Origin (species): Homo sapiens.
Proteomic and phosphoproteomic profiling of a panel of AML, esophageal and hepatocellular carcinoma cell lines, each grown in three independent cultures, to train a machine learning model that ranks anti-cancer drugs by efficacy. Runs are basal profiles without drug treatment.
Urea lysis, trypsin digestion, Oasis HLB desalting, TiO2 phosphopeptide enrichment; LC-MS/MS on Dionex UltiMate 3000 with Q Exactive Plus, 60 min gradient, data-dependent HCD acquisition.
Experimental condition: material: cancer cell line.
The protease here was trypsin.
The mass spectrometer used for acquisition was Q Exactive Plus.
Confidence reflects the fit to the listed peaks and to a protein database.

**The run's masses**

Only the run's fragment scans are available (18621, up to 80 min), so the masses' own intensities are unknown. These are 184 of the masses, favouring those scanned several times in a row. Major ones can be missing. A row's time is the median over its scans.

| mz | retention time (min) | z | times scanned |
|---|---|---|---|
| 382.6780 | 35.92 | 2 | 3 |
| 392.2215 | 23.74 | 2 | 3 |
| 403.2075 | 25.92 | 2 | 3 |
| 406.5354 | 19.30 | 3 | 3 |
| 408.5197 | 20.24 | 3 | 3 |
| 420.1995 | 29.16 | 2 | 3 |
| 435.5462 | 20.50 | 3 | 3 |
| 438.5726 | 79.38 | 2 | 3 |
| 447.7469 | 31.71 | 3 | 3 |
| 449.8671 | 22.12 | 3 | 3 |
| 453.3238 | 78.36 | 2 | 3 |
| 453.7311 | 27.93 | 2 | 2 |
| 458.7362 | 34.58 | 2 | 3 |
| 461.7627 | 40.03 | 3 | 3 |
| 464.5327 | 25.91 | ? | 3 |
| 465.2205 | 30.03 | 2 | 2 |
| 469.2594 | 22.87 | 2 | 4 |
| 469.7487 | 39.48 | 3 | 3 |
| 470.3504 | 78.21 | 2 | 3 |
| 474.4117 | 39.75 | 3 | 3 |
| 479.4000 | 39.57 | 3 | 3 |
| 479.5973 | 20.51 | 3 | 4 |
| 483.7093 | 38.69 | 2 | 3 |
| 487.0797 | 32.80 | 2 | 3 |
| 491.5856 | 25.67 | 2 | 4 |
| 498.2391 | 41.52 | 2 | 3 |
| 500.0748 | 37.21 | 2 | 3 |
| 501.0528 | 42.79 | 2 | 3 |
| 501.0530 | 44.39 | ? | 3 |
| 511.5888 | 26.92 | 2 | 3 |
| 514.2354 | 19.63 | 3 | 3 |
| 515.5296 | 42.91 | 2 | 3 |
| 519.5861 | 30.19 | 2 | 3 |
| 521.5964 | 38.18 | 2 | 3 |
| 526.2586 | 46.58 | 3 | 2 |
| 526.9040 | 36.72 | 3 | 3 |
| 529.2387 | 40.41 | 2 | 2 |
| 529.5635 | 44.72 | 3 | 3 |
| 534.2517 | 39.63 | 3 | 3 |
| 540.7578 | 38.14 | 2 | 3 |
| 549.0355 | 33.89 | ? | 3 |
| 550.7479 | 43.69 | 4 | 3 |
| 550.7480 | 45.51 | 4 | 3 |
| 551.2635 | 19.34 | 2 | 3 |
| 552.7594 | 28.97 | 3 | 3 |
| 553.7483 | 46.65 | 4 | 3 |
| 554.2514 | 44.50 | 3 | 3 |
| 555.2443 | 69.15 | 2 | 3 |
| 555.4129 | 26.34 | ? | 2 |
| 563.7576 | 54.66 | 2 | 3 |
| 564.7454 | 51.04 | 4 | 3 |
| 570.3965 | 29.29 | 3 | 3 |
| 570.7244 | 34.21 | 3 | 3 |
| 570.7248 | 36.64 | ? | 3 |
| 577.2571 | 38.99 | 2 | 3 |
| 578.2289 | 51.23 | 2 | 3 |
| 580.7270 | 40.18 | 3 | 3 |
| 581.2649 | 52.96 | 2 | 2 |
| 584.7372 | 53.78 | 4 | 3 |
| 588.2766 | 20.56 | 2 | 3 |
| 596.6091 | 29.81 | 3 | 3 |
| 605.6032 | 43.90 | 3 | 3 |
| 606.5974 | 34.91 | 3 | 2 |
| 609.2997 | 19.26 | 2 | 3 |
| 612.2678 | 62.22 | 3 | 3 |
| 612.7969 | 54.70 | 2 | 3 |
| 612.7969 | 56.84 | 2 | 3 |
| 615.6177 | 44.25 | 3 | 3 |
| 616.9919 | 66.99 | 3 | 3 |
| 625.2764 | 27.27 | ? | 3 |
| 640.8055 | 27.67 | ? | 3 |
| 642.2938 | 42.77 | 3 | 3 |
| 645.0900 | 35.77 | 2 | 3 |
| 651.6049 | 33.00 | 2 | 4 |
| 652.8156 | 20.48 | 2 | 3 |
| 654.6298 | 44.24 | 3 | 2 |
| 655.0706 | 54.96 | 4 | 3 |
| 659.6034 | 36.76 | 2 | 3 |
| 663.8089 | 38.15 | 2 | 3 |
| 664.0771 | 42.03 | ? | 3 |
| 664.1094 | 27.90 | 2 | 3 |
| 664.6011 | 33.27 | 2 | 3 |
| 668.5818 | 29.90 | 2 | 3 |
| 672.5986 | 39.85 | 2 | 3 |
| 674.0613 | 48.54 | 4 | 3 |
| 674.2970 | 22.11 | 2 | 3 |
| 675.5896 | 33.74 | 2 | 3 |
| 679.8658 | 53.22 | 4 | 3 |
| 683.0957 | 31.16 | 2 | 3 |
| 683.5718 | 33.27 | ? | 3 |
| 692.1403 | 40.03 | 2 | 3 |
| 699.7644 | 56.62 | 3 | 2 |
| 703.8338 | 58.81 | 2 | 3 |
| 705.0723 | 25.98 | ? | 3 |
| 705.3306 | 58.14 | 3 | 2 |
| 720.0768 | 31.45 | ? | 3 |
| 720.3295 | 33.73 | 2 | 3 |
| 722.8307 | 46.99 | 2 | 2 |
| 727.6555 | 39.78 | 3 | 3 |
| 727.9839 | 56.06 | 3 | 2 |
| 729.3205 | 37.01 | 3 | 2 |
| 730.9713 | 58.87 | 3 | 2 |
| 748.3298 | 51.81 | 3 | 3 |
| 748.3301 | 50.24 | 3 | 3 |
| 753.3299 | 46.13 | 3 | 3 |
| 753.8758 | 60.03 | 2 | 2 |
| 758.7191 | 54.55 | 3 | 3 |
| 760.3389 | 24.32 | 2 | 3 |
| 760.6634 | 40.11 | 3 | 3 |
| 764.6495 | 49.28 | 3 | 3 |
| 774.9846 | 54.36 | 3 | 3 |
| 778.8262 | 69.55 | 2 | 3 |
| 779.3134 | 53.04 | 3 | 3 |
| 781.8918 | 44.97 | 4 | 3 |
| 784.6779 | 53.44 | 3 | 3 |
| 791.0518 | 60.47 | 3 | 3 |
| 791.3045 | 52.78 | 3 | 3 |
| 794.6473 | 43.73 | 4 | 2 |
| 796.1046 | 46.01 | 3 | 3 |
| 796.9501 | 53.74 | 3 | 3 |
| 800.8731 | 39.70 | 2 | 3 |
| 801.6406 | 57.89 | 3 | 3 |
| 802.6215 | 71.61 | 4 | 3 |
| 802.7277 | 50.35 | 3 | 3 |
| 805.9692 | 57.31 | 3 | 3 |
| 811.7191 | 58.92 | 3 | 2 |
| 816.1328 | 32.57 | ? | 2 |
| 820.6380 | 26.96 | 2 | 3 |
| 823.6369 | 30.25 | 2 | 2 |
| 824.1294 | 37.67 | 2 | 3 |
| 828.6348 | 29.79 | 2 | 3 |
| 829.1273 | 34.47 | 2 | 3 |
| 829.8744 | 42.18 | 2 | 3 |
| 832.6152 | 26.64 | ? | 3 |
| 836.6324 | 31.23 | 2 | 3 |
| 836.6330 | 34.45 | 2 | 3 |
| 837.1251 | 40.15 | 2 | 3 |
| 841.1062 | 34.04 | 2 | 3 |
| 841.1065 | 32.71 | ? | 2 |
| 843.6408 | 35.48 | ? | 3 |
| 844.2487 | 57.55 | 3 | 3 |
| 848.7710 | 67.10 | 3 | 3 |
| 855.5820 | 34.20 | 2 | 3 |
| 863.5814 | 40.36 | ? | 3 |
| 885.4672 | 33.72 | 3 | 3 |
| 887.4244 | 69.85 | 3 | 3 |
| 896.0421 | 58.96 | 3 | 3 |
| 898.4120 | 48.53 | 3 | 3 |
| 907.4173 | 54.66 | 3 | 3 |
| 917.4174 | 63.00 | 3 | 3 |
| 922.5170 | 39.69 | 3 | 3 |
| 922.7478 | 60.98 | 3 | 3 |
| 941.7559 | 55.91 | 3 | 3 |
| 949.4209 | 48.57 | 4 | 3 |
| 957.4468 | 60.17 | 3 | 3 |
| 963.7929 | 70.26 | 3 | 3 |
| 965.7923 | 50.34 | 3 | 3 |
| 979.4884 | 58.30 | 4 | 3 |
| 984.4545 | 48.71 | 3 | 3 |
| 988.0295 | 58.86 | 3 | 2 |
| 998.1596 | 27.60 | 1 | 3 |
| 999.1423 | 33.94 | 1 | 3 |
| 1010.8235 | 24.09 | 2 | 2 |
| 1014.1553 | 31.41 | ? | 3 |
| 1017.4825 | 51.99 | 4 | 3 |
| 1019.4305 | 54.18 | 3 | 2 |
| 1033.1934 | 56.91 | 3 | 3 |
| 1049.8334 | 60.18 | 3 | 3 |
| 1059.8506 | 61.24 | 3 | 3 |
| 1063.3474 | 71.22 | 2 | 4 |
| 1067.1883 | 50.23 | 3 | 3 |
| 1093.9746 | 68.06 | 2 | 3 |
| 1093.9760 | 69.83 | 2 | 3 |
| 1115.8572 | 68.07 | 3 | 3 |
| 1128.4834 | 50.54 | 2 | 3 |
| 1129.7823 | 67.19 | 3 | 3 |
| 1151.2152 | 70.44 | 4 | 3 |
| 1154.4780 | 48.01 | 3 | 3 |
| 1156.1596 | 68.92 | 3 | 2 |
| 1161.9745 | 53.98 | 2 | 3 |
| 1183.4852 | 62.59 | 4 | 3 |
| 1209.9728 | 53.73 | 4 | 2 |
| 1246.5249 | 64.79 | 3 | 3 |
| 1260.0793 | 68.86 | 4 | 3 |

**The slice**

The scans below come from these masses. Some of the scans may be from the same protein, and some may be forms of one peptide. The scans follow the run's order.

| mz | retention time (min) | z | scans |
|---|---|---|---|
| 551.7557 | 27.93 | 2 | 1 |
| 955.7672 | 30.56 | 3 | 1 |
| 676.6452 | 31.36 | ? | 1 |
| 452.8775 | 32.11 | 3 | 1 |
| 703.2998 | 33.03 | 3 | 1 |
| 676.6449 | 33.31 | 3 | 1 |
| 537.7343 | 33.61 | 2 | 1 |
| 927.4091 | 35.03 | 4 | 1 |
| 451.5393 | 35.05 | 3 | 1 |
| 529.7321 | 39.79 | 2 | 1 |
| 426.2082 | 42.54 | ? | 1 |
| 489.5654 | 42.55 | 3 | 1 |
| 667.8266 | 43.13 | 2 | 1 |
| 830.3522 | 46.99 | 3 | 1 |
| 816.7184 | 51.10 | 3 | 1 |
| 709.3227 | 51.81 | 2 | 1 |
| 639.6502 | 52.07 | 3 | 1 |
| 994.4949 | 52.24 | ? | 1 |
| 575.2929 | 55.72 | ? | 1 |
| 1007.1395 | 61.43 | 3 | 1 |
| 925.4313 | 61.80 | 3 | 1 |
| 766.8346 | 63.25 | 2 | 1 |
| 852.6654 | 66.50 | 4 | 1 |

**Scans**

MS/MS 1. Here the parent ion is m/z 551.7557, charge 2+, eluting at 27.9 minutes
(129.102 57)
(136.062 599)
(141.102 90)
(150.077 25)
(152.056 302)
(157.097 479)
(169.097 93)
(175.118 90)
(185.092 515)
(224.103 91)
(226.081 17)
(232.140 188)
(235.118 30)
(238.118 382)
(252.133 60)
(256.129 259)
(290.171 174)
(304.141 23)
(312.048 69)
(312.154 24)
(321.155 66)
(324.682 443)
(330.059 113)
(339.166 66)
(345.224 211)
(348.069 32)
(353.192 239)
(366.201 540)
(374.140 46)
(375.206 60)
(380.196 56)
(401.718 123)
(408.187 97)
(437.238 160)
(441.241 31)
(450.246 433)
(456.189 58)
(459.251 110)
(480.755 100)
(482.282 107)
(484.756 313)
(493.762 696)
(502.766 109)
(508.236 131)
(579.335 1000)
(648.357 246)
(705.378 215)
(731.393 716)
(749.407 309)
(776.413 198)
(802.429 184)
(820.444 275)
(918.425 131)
Explained peaks: 141.102 [int PA-CO]; 157.097 [a2+]; 169.097 [int PA]; 175.118 [y1+]; 185.092 [b2+]; 232.140 [y2+]; 235.118 [int PH]; 238.118 [b3-H2O+]; 256.129 [b3+]; 290.171 [y5++]; 324.682 [y6-H3PO4++]; 339.166 [b4-H2O+]; 345.224 [y3+]; 375.206 [y7-H3PO4++]; 459.251 [y9-H3PO4++]; 482.282 [y4+]; 502.766 [parent-H3PO4++]; 508.236 [y9++]; 579.335 [y5+]; 648.357 [y6-H3PO4+]; 749.407 [y7-H3PO4+]; 820.444 [y8-H3PO4+]; 918.425 [y8+]
Best match: SPATS(ph)PHLGR, high
Source protein: Ras and Rab interactor 1 (RIN1, Q13671)

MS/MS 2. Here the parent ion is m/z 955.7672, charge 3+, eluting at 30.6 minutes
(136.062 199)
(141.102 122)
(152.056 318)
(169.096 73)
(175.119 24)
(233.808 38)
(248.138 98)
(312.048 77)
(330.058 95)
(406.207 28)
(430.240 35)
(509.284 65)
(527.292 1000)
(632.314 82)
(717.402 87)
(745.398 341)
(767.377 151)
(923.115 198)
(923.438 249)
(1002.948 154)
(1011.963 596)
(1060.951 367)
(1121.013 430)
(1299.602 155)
Explained peaks: 141.102 [a2+]; 169.096 [b2+]; 175.119 [y1+]; 248.138 [b3-H2O+]; 430.240 [y4+]; 509.284 [y5-H2O+]; 527.292 [y5+]; 632.314 [b6+]; 717.402 [a7+]; 745.398 [b7+]; 923.115 [parent-H3PO4+++]; 923.438 [b21-H2O++]; 1011.963 [y24-H3PO4++]; 1060.951 [y24++]; 1121.013 [b26-H3PO4++]
Best match: APPQTHLPSGASSGTGSASATHGGGS(ph)PPGTR, very low; else APPQTHLPSGASSGTGSASAT(ph)HGGGSPPGTR, very low
Source protein: Large proline-rich protein BAG6 (BAG6, P46379), if the peptide is right

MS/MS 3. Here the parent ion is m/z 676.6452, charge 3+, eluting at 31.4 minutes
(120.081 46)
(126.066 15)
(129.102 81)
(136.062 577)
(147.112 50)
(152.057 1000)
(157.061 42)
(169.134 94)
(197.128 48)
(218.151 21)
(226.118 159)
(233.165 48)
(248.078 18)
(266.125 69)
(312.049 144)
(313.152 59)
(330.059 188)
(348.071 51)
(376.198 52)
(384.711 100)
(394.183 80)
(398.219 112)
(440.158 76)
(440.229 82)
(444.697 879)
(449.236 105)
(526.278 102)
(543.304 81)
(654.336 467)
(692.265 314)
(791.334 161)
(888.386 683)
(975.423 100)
Explained peaks: 120.081 [Imm-F]; 129.102 [y1-H2O+]; 147.112 [y1+]; 169.134 [int PV-CO]; 197.128 [int PV]; 218.151 [y2+]; 226.118 [int QP]; 233.165 [a2+]; 266.125 [int HQ]; 313.152 [int PQS]; 376.198 [b6++]; 394.183 [int HQQ]; 398.219 [b3+]; 440.158 [int PVY(ph)]; 440.229 [b7++]; 444.697 [y8++]; 449.236 [y5+]; 526.278 [b4+]; 654.336 [b5+]; 692.265 [y6+]; 791.334 [y7+]; 888.386 [y8+]; 975.423 [y9+]
Best match: FIHQQPQSSSPVY(ph)GSSAK, high
Source protein: Paxillin (PXN, P49023)

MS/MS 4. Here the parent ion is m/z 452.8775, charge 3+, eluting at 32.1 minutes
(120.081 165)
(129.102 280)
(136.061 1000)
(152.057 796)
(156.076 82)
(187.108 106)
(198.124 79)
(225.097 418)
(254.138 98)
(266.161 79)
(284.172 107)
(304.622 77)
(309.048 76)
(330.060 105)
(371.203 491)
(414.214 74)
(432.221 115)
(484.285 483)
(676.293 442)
Explained peaks: 120.081 [Imm-F]; 129.102 [y1-H2O+]; 198.124 [b2-H3PO4+]; 266.161 [y2-H2O+]; 284.172 [y2+]; 371.203 [y3+]; 414.214 [y7++]; 432.221 [b4-H3PO4+]; 484.285 [y4+]; 676.293 [b6-H3PO4+]
Best match: KS(ph)FSEDVISHK, medium; else KSFS(ph)EDVISHK, very low
Source protein: Dystonin (DST, Q03001)

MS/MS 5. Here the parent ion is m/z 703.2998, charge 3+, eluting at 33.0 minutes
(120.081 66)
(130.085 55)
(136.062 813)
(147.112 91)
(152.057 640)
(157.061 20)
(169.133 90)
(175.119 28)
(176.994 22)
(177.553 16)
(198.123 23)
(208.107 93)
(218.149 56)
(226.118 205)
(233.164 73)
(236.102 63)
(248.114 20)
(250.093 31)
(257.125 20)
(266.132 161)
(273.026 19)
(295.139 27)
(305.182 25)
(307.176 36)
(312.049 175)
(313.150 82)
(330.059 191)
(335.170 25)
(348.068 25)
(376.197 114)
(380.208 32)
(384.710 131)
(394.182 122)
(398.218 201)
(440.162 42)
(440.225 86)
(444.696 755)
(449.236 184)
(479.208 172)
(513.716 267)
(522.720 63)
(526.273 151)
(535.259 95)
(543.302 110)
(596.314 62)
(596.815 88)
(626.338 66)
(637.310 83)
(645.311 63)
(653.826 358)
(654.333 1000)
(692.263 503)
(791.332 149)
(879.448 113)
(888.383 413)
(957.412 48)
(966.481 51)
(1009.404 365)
Relative to scan 3, the neutral mass is about 79.96 Da heavier. Recurring here: scan 3's b7++, y1+, y2+, y5+, y6+, y7+, y8+ and y8++.
Explained peaks: 120.081 [Imm-F]; 130.085 [y1-NH3+]; 147.112 [y1+]; 198.123 [int QP-CO]; 218.149 [y2+]; 226.118 [int QP]; 233.164 [a2+]; 257.125 [int QQ]; 295.139 [int PQS-H2O]; 305.182 [y3+]; 313.150 [int PQS]; 376.197 [b6++]; 380.208 [b3-H2O+]; 394.182 [int HQQ]; 398.218 [b3+]; 440.225 [b7++]; 444.696 [y8++]; 449.236 [y5+]; 479.208 [y9-H3PO4++]; 522.720 [y10-H3PO4++]; 526.273 [b4+]; 626.338 [a5+]; 637.310 [b5-NH3+]; 654.333 [b5+]; 692.263 [y6+]; 791.332 [y7+]; 879.448 [b7+]; 888.383 [y8+]; 957.412 [y9-H3PO4+]; 966.481 [b8+]
Best match: FIHQQPQSSS(ph)PVY(ph)GSSAK, fairly high
Source protein: Paxillin (PXN, P49023)

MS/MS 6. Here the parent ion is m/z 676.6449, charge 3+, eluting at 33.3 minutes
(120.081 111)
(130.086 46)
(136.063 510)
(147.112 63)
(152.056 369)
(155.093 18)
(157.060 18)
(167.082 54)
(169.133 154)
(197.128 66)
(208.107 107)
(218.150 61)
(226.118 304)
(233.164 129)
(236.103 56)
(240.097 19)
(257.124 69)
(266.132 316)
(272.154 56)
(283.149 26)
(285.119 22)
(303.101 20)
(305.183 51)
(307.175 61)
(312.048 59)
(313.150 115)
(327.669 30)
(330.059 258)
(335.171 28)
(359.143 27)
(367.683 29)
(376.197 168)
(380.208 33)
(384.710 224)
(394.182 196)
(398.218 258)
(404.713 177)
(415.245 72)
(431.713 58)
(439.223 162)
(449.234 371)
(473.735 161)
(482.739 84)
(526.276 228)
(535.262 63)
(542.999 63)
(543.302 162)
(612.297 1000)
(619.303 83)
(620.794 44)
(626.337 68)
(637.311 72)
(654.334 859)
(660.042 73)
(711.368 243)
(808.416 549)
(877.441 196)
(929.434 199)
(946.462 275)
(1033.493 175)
Same precursor as scan 3, but 2 min later. A modification may sit on another residue here, which would move the fragments between the two sites. Recurring here: that scan's b3+, b4+, b5+, b6++, y1+, y2+ and y5+.
Explained peaks: 120.081 [Imm-F]; 130.086 [y1-NH3+]; 147.112 [y1+]; 169.133 [int PV-CO]; 197.128 [int PV]; 218.150 [y2+]; 226.118 [int QP]; 233.164 [a2+]; 257.124 [int QQ]; 305.183 [y3+]; 313.150 [int PQS]; 327.669 [b5++]; 367.683 [b6-NH3++]; 376.197 [b6++]; 380.208 [b3-H2O+]; 394.182 [int HQQ]; 398.218 [b3+]; 404.713 [y8++]; 431.713 [b7-NH3++]; 439.223 [y9-H3PO4++]; 449.234 [y5+]; 482.739 [y10-H3PO4++]; 526.276 [b4+]; 612.297 [y6+]; 626.337 [a5+]; 637.311 [b5-NH3+]; 654.334 [b5+]; 711.368 [y7+]; 808.416 [y8+]; 877.441 [y9-H3PO4+]
Best match: FIHQQPQSSS(ph)PVYGSSAK, fairly high
Source protein: Paxillin (PXN, P49023)

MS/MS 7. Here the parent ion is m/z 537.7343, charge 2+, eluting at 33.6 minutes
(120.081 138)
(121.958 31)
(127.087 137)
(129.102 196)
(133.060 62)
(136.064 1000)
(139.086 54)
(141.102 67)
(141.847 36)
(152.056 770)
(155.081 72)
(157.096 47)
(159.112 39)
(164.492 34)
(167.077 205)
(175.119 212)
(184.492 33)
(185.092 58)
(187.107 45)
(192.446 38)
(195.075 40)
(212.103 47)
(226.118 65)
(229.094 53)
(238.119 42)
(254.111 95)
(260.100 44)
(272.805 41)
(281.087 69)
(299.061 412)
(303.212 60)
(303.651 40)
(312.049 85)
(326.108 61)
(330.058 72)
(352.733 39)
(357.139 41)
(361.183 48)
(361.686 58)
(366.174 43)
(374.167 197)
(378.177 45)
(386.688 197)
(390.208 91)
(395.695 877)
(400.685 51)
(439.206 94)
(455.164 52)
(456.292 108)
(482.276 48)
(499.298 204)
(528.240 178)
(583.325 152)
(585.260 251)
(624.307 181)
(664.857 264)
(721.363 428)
Explained peaks: 120.081 [Imm-F]; 159.112 [a2+]; 175.119 [y1+]; 187.107 [b2+]; 303.651 [y5-H2O++]; 326.108 [a3+]; 361.183 [y6++]; 390.208 [y3+]; 395.695 [y7-H3PO4++]; 439.206 [y8-H3PO4++]; 624.307 [y5+]; 721.363 [y6+]
Best match: VSS(ph)PSFTNR, high
Source protein: Leucine zipper protein 1 (LUZP1, Q86V48)

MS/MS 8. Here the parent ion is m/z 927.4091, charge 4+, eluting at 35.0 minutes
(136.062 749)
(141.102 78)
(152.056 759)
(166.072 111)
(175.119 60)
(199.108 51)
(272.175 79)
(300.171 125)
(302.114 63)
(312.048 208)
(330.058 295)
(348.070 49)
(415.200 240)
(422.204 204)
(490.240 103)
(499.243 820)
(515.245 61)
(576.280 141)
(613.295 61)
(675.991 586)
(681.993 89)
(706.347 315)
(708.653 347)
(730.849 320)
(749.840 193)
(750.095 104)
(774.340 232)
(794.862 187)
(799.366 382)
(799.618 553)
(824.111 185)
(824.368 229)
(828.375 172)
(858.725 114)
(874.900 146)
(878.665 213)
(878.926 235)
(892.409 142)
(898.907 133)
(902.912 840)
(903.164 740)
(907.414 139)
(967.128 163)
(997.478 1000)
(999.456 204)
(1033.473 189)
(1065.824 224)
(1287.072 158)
Explained peaks: 175.119 [y1+]; 272.175 [a2+]; 300.171 [b2+]; 415.200 [b3+]; 422.204 [y9++]; 490.240 [y11-H2O++]; 499.243 [y11++]; 576.280 [y13-H2O++]; 613.295 [b5+]; 706.347 [y8+]; 708.653 [y22+++]; 730.849 [y16++]; 902.912 [parent-H3PO4++++]; 903.164 [parent-H3PO4++++ M+1]; 997.478 [y11+]; 1033.473 [b20++]
Best match: IWDPTPSHT(ph)PAGAATPGRGDT(ph)PGHATPGHGGATSSAR, very low; else IWDPTPSHT(ph)PAGAATPGRGDTPGHAT(ph)PGHGGATSSAR, very low; else IWDPTPSHT(ph)PAGAAT(ph)PGRGDTPGHATPGHGGATSSAR, very low; else IWDPTPSHTPAGAAT(ph)PGRGDT(ph)PGHATPGHGGATSSAR, very low
Source protein: Splicing factor 3B subunit 1 (SF3B1, O75533), if the peptide is right

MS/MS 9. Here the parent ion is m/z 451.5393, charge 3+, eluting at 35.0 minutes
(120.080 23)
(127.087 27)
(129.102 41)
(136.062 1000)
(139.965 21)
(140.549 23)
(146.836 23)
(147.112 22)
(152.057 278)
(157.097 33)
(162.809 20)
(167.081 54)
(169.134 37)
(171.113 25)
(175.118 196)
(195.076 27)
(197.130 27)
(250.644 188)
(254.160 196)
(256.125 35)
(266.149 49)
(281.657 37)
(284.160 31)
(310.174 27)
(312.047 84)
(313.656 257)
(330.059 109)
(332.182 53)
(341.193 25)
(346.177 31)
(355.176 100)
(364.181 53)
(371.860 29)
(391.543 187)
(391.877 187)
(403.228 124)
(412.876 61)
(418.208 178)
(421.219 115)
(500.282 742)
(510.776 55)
Explained peaks: 175.118 [y1+]; 250.644 [y4++]; 254.160 [b2+]; 341.193 [b3+]; 403.228 [y3+]; 500.282 [y4+]
Best match: RPSM(ox)S(ph)PTPLDR, fairly high; else RPSM(ox)SPT(ph)PLDR, very low
Source protein: Serine/arginine repetitive matrix protein 2 (SRRM2, Q9UQ35)

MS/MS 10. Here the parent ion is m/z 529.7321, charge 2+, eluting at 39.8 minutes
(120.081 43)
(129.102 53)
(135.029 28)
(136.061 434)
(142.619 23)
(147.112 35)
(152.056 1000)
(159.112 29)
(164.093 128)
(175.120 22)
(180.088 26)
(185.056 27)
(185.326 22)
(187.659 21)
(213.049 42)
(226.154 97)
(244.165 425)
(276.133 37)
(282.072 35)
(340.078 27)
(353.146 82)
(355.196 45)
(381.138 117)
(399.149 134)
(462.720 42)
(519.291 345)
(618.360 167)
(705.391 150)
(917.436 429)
Explained peaks: 120.081 [Imm-F]; 129.102 [y1-H2O+]; 147.112 [y1+]; 226.154 [y2-H2O+]; 244.165 [y2+]; 355.196 [y3-NH3+]; 519.291 [y4+]; 618.360 [y5+]; 705.391 [y6+]
Best match: AS(ph)DSVFQPK, high
Source protein: Protein prune homolog 2 (PRUNE2, Q8WUY3)

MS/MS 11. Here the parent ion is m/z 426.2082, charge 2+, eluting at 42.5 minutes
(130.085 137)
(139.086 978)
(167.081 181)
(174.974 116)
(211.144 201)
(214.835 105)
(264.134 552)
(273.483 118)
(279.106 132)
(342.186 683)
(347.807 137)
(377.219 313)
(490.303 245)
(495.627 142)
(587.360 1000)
Explained peaks: 130.085 [y1-NH3+]; 167.081 [b2-H3PO4+]; 211.144 [int PL]; 264.134 [b3-H3PO4+]; 342.186 [int PLM]; 377.219 [y3+]; 490.303 [y4+]; 587.360 [y5+]
Best match: S(ph)PPLMVK, fairly high
Source protein: Rho GTPase-activating protein 24 (ARHGAP24, Q8N264)

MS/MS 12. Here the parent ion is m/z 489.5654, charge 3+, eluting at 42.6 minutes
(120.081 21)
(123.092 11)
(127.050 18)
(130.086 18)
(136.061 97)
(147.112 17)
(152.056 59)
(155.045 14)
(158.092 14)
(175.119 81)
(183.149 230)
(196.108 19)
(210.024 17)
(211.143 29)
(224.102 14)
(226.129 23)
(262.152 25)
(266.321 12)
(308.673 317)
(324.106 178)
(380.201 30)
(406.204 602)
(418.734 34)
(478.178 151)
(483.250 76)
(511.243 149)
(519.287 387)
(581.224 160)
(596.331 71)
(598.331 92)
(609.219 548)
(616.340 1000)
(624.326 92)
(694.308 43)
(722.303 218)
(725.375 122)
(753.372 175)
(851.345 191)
Explained peaks: 158.092 [y1-NH3+]; 175.119 [y1+]; 183.149 [int PL-CO]; 211.143 [int PL]; 226.129 [b2-H3PO4+]; 262.152 [y2+]; 308.673 [y6++]; 324.106 [b2+]; 380.201 [b4-H3PO4+]; 406.204 [y4+]; 478.178 [b4+]; 511.243 [b5-H3PO4+]; 519.287 [y5+]; 581.224 [a5+]; 598.331 [y6-H2O+]; 609.219 [b5+]; 616.340 [y6+]; 624.326 [b6-H3PO4+]; 694.308 [a6+]; 722.303 [b6+]; 753.372 [b7-H3PO4+]; 851.345 [b7+]
Best match: RS(ph)PGMLEPLGSSR, high
Source protein: Serine/arginine repetitive matrix protein 2 (SRRM2, Q9UQ35)

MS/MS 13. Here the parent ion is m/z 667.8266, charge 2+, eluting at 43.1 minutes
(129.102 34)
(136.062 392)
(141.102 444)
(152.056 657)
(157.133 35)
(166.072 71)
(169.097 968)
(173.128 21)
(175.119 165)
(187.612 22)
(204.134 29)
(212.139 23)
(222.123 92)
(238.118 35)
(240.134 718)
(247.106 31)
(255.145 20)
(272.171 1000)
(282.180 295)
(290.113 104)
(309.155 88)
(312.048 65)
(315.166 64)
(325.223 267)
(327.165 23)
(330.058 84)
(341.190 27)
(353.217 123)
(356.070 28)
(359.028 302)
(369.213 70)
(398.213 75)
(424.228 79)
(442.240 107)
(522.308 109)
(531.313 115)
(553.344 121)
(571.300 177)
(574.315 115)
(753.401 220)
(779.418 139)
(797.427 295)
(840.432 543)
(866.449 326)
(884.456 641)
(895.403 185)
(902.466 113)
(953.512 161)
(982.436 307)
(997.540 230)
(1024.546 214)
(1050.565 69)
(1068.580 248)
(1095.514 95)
Explained peaks: 141.102 [a2+]; 169.097 [b2+]; 175.119 [y1+]; 212.139 [a3+]; 222.123 [b3-H2O+]; 240.134 [b3+]; 255.145 [y2-NH3+]; 272.171 [y2+]; 282.180 [int PAL]; 325.223 [a4+]; 341.190 [y3-H3PO4+]; 353.217 [b4+]; 369.213 [int PALS]; 442.240 [y4-H3PO4+]; 797.427 [y8-H3PO4+]; 884.456 [y9-H3PO4+]; 895.403 [y8+]; 982.436 [y9+]; 997.540 [y10-H3PO4+]; 1068.580 [y11-H3PO4+]; 1095.514 [y10+]
Best match: APALSGANLTS(ph)PR, fairly high
Source protein: Serine/arginine repetitive matrix protein 2 (SRRM2, Q9UQ35)

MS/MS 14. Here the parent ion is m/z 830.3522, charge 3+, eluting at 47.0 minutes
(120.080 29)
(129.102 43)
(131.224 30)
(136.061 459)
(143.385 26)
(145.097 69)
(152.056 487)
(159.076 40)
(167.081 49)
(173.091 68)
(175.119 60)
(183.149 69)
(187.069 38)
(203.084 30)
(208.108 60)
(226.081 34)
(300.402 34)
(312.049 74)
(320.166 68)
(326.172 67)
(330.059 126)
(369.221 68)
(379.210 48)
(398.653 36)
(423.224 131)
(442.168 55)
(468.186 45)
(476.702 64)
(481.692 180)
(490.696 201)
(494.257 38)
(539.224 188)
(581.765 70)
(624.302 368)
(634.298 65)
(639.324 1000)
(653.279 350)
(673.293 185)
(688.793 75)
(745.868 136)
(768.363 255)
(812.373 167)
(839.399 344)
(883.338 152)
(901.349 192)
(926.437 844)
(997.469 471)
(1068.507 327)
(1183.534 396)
Explained peaks: 120.080 [Imm-F]; 145.097 [a2+]; 159.076 [int AS]; 173.091 [b2+]; 175.119 [y1+]; 187.069 [int DA]; 320.166 [y5++]; 326.172 [int PID]; 379.210 [y3+]; 423.224 [int PPID]; 494.257 [int PPIDA]; 639.324 [y5+]; 745.868 [y14++]; 768.363 [y6+]; 839.399 [y7+]; 901.349 [b9-H3PO4+]; 926.437 [y8+]; 997.469 [y9+]; 1068.507 [y10+]; 1183.534 [y11+]
Best match: TATC(cam)HSSSS(ph)PPIDAASAEPYGFR, low; else TATC(cam)HS(ph)SSSPPIDAASAEPYGFR, very low; else TATC(cam)HSS(ph)SSPPIDAASAEPYGFR, very low; else TATC(cam)HSSS(ph)SPPIDAASAEPYGFR, very low
Source protein: Microtubule-associated protein 1B (MAP1B, P46821)

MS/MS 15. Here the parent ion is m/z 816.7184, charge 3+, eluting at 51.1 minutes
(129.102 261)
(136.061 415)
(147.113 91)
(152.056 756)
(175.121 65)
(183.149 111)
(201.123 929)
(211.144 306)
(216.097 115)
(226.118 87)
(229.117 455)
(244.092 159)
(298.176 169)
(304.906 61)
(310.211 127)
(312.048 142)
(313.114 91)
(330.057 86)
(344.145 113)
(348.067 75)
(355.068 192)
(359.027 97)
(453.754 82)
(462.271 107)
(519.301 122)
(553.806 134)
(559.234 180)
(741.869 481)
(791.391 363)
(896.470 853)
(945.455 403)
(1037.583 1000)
Explained peaks: 129.102 [y1-H2O+]; 147.113 [y1+]; 183.149 [int PL-CO]; 201.123 [a2+]; 211.144 [int PL]; 216.097 [int QS]; 226.118 [int PQ]; 229.117 [b2+]; 244.092 [int DQ]; 298.176 [int SPL]; 310.211 [int PLV]; 344.145 [b3+]; 462.271 [y4+]; 519.301 [y9++]; 553.806 [y10-H3PO4++]; 559.234 [b5+]; 741.869 [y14-H3PO4++]; 791.391 [y15-H3PO4++]; 896.470 [y17-H3PO4++]; 945.455 [y17++]; 1037.583 [y9+]
Best match: DLDQSPLVSSSDS(ph)PPRPQPAFK, fairly high
Source protein: Reticulon-4 (RTN4, Q9NQC3)

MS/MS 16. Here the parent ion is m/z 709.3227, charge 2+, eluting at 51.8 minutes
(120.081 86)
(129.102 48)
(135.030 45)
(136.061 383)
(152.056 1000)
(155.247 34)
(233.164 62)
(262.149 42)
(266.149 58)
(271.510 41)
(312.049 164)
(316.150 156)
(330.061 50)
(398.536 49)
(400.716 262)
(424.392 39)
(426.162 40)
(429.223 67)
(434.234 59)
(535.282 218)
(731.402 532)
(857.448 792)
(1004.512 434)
Explained peaks: 120.081 [Imm-F]; 262.149 [y2+]; 316.150 [b3+]; 400.716 [y8-H3PO4++]; 429.223 [y9-H3PO4++]; 434.234 [y4+]; 535.282 [y5+]; 731.402 [y7+]; 857.448 [y9-H3PO4+]; 1004.512 [y10-H3PO4+]
Best match: SDIFGS(ph)PVTATSR, high
Source protein: Jupiter microtubule associated homolog 2 (JPT2, Q9H910)

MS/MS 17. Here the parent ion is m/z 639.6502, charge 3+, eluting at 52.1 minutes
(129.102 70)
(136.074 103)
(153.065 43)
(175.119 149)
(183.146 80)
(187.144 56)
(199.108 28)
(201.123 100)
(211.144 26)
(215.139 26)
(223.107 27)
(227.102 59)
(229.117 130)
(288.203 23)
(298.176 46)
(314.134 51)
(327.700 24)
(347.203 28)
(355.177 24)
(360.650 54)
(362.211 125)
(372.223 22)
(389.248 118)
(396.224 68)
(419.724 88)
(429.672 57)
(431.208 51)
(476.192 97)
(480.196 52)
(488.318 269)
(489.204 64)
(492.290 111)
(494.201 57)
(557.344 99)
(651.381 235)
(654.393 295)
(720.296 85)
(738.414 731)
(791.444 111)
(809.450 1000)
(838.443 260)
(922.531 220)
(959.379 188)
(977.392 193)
Explained peaks: 136.074 [Imm-Y]; 175.119 [y1+]; 187.144 [int TI-CO]; 199.108 [int PT]; 201.123 [int VT]; 215.139 [int TI]; 227.102 [int PE]; 288.203 [y2+]; 314.134 [int PES]; 355.177 [b7-H3PO4++]; 360.650 [b6++]; 372.223 [y3-NH3+]; 389.248 [y3+]; 396.224 [b4-H3PO4+]; 476.192 [b4-H2O+]; 488.318 [y4+]; 489.204 [b9-H2O++]; 494.201 [b4+]; 651.381 [y5+]; 720.296 [b6+]; 738.414 [y6+]; 791.444 [y7-H2O+]; 809.450 [y7+]; 922.531 [y8+]; 977.392 [b9-H2O+]
Best match: KS(ph)PTPESSTIASYVTLR, medium; else KSPT(ph)PESSTIASYVTLR, very low
Source protein: Pleckstrin homology domain-containing family A member 5 (PLEKHA5, Q9HAU0)

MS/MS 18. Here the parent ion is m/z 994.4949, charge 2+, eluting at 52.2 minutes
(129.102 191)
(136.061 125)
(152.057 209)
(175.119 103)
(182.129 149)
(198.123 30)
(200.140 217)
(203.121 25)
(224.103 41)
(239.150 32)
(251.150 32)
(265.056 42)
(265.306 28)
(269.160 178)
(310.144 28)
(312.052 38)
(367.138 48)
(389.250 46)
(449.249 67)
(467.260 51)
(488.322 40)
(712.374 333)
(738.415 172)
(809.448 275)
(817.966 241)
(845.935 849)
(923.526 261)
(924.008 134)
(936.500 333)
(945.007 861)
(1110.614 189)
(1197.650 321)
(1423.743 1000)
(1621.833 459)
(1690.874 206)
Explained peaks: 175.119 [y1+]; 182.129 [b2-H2O+]; 200.140 [b2+]; 265.056 [int S(ph)P]; 269.160 [b3-H3PO4+]; 367.138 [b3+]; 389.250 [y3+]; 467.260 [b5-H3PO4+]; 488.322 [y4+]; 712.374 [y13++]; 738.415 [y6+]; 809.448 [y7+]; 845.935 [y16-H3PO4++]; 1110.614 [y10+]; 1197.650 [y11+]; 1423.743 [y13+]; 1621.833 [y15+]; 1690.874 [y16-H3PO4+]
Best match: AKS(ph)PTPESSTIASYVTLR, high
Source protein: Pleckstrin homology domain-containing family A member 5 (PLEKHA5, Q9HAU0)

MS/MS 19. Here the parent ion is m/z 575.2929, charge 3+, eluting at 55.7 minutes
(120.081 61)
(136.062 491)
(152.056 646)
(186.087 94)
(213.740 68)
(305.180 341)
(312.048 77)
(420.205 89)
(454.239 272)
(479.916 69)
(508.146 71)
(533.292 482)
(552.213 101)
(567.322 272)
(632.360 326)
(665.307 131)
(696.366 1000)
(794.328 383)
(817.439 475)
Explained peaks: 186.087 [int GQ]; 305.180 [y3+]; 420.205 [y4+]; 454.239 [b4-H3PO4+]; 533.292 [y5+]; 552.213 [b4+]; 567.322 [b5-H3PO4+]; 632.360 [y6+]; 665.307 [b5+]; 696.366 [b6-H3PO4+]; 817.439 [y8+]
Best match: S(ph)REVLELGQVLDTGK, high
Source protein: Protein canopy homolog 4 (CNPY4, Q8N129)

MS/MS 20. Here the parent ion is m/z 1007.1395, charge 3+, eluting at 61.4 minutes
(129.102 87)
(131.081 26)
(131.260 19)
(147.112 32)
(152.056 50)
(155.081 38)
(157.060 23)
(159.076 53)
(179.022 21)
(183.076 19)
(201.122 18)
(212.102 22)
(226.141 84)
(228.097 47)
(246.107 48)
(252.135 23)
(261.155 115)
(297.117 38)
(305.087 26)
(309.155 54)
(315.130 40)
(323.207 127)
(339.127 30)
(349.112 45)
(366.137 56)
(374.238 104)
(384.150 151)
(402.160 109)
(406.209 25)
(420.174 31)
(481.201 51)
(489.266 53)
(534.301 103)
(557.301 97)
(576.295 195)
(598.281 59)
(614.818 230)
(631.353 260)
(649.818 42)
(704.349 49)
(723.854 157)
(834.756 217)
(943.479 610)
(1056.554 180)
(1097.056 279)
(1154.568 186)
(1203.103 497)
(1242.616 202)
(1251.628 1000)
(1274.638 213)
Explained peaks: 129.102 [y1-H2O+]; 131.081 [y2++]; 147.112 [y1+]; 155.081 [int PG]; 159.076 [b2+]; 212.102 [int PGG]; 228.097 [b3-H2O+]; 246.107 [b3+]; 252.135 [int PPG]; 261.155 [y2+]; 309.155 [int PPGG]; 315.130 [b4-H2O+]; 323.207 [int PPK]; 374.238 [y3+]; 402.160 [b5-H2O+]; 406.209 [int PPGGP]; 420.174 [b5+]; 489.266 [y4+]; 534.301 [int PGGPPK]; 576.295 [y5+]; 598.281 [int PGSQLD]; 704.349 [y6+]; 943.479 [y9-H3PO4+]; 1056.554 [y10-H3PO4+]; 1203.103 [y24-H3PO4++]; 1251.628 [y25-H3PO4++]; 1274.638 [y12-H3PO4+]
Best match: TGSSSPPGGPPKPGSQLDSMLGS(ph)LQSDLNK, fairly high
Source protein: Paxillin (PXN, P49023)

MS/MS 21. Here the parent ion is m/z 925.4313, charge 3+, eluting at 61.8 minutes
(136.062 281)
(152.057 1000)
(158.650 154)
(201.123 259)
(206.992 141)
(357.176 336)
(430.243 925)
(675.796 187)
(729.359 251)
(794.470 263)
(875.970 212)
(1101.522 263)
Explained peaks: 201.123 [a2+]; 357.176 [b3+]; 430.243 [y3+]; 729.359 [y6+]; 1101.522 [y10+]
Best match: DLQYITVS(ph)KEELSSGDSLSPDPWK, very low; else DLQYITVSKEELS(ph)SGDSLSPDPWK, very low; else DLQYIT(ph)VSKEELSSGDSLSPDPWK, very low; else DLQYITVSKEELSS(ph)GDSLSPDPWK, very low
Source protein: Afadin (AFDN, P55196), if the peptide is right

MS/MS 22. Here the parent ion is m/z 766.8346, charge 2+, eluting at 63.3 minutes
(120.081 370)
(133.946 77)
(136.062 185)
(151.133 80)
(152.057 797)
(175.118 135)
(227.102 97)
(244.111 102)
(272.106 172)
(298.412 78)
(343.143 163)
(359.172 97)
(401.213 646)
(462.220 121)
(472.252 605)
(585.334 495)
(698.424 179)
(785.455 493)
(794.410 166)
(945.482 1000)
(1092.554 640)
Explained peaks: 120.081 [Imm-F]; 175.118 [y1+]; 227.102 [int PE]; 272.106 [b3-H3PO4+]; 343.143 [b4-H3PO4+]; 401.213 [y3+]; 472.252 [y4+]; 585.334 [y5+]; 698.424 [y6+]; 785.455 [y7+]; 945.482 [y8+]; 1092.554 [y9+]
Best match: MS(ph)AAFC(cam)SLLAPER, high
Source protein: Ras and Rab interactor 1 (RIN1, Q13671)

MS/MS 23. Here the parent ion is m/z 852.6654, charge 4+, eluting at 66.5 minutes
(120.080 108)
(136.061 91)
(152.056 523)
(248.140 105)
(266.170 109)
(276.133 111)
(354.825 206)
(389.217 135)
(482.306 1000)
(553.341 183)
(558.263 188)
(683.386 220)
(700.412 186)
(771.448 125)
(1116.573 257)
Explained peaks: 120.080 [Imm-F]; 276.133 [int AFG]; 482.306 [y4+]; 553.341 [y5+]; 683.386 [y6-NH3+]; 700.412 [y6+]; 771.448 [y7+]; 1116.573 [y12+]
Best match: GPS(ph)PRPPATAYDAPASAFGSSLLGSGGSAFAPPLR, low; else GPSPRPPAT(ph)AYDAPASAFGSSLLGSGGSAFAPPLR, very low
Source protein: RelA-associated inhibitor (PPP1R13L, Q8WUF5), if the peptide is right

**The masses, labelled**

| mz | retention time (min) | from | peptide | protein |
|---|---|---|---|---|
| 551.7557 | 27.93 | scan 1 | SPATS(ph)PHLGR | RIN1 |
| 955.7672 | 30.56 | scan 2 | APPQTHLPSGASSGTGSASATHGGGS(ph)PPGTR (only a guess) | BAG6, if the peptide is right |
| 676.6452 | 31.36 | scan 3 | FIHQQPQSSSPVY(ph)GSSAK | PXN |
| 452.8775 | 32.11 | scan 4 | KS(ph)FSEDVISHK (site uncertain) | DST |
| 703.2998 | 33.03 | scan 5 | FIHQQPQSSS(ph)PVY(ph)GSSAK | PXN |
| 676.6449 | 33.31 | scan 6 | FIHQQPQSSS(ph)PVYGSSAK | PXN |
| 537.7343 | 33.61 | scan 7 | VSS(ph)PSFTNR | LUZP1 |
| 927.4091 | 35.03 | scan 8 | IWDPTPSHT(ph)PAGAATPGRGDT(ph)PGHATPGHGGATSSAR (only a guess) | SF3B1, if the peptide is right |
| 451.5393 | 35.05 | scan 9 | RPSM(ox)S(ph)PTPLDR (site uncertain) | SRRM2 |
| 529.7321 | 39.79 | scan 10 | AS(ph)DSVFQPK | PRUNE2 |
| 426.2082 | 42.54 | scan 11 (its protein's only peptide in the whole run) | S(ph)PPLMVK | ARHGAP24 (rests on one peptide) |
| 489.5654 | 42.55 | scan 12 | RS(ph)PGMLEPLGSSR | SRRM2 |
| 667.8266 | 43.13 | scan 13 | APALSGANLTS(ph)PR | SRRM2 |
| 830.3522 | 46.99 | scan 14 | TATC(cam)HSSSS(ph)PPIDAASAEPYGFR (site uncertain) | MAP1B |
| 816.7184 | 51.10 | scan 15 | DLDQSPLVSSSDS(ph)PPRPQPAFK | RTN4 |
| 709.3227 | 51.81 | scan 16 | SDIFGS(ph)PVTATSR | JPT2 |
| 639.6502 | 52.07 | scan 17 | KS(ph)PTPESSTIASYVTLR (site uncertain) | PLEKHA5 |
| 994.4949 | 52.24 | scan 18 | AKS(ph)PTPESSTIASYVTLR | PLEKHA5 |
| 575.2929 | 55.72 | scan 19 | S(ph)REVLELGQVLDTGK | CNPY4 |
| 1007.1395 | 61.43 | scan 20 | TGSSSPPGGPPKPGSQLDSMLGS(ph)LQSDLNK | PXN |
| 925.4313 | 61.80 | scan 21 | DLQYITVS(ph)KEELSSGDSLSPDPWK (only a guess) | AFDN, if the peptide is right |
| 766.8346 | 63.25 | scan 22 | MS(ph)AAFC(cam)SLLAPER | RIN1 |
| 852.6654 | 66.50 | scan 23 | GPS(ph)PRPPATAYDAPASAFGSSLLGSGGSAFAPPLR (only a guess) | PPP1R13L, if the peptide is right |

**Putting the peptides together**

- Scans 1 and 22: 2 peptides of Ras and Rab interactor 1 (RIN1, Q13671). These scans cover residues 333-342 and 350-362 of its 783 residues.
- Scans 3, 5, 6 and 20: 2 peptides of Paxillin (PXN, P49023). These scans cover residues 76-93 and 318-347 of its 591 residues.
- Scans 9, 12 and 13: 3 peptides of Serine/arginine repetitive matrix protein 2 (SRRM2, Q9UQ35). These scans cover residues 2119-2129, 2131-2143 and 2372-2384 of its 2752 residues.
- Scans 17 and 18: 2 peptides of Pleckstrin homology domain-containing family A member 5 (PLEKHA5, Q9HAU0). These scans cover residues 853-870 of its 1116 residues.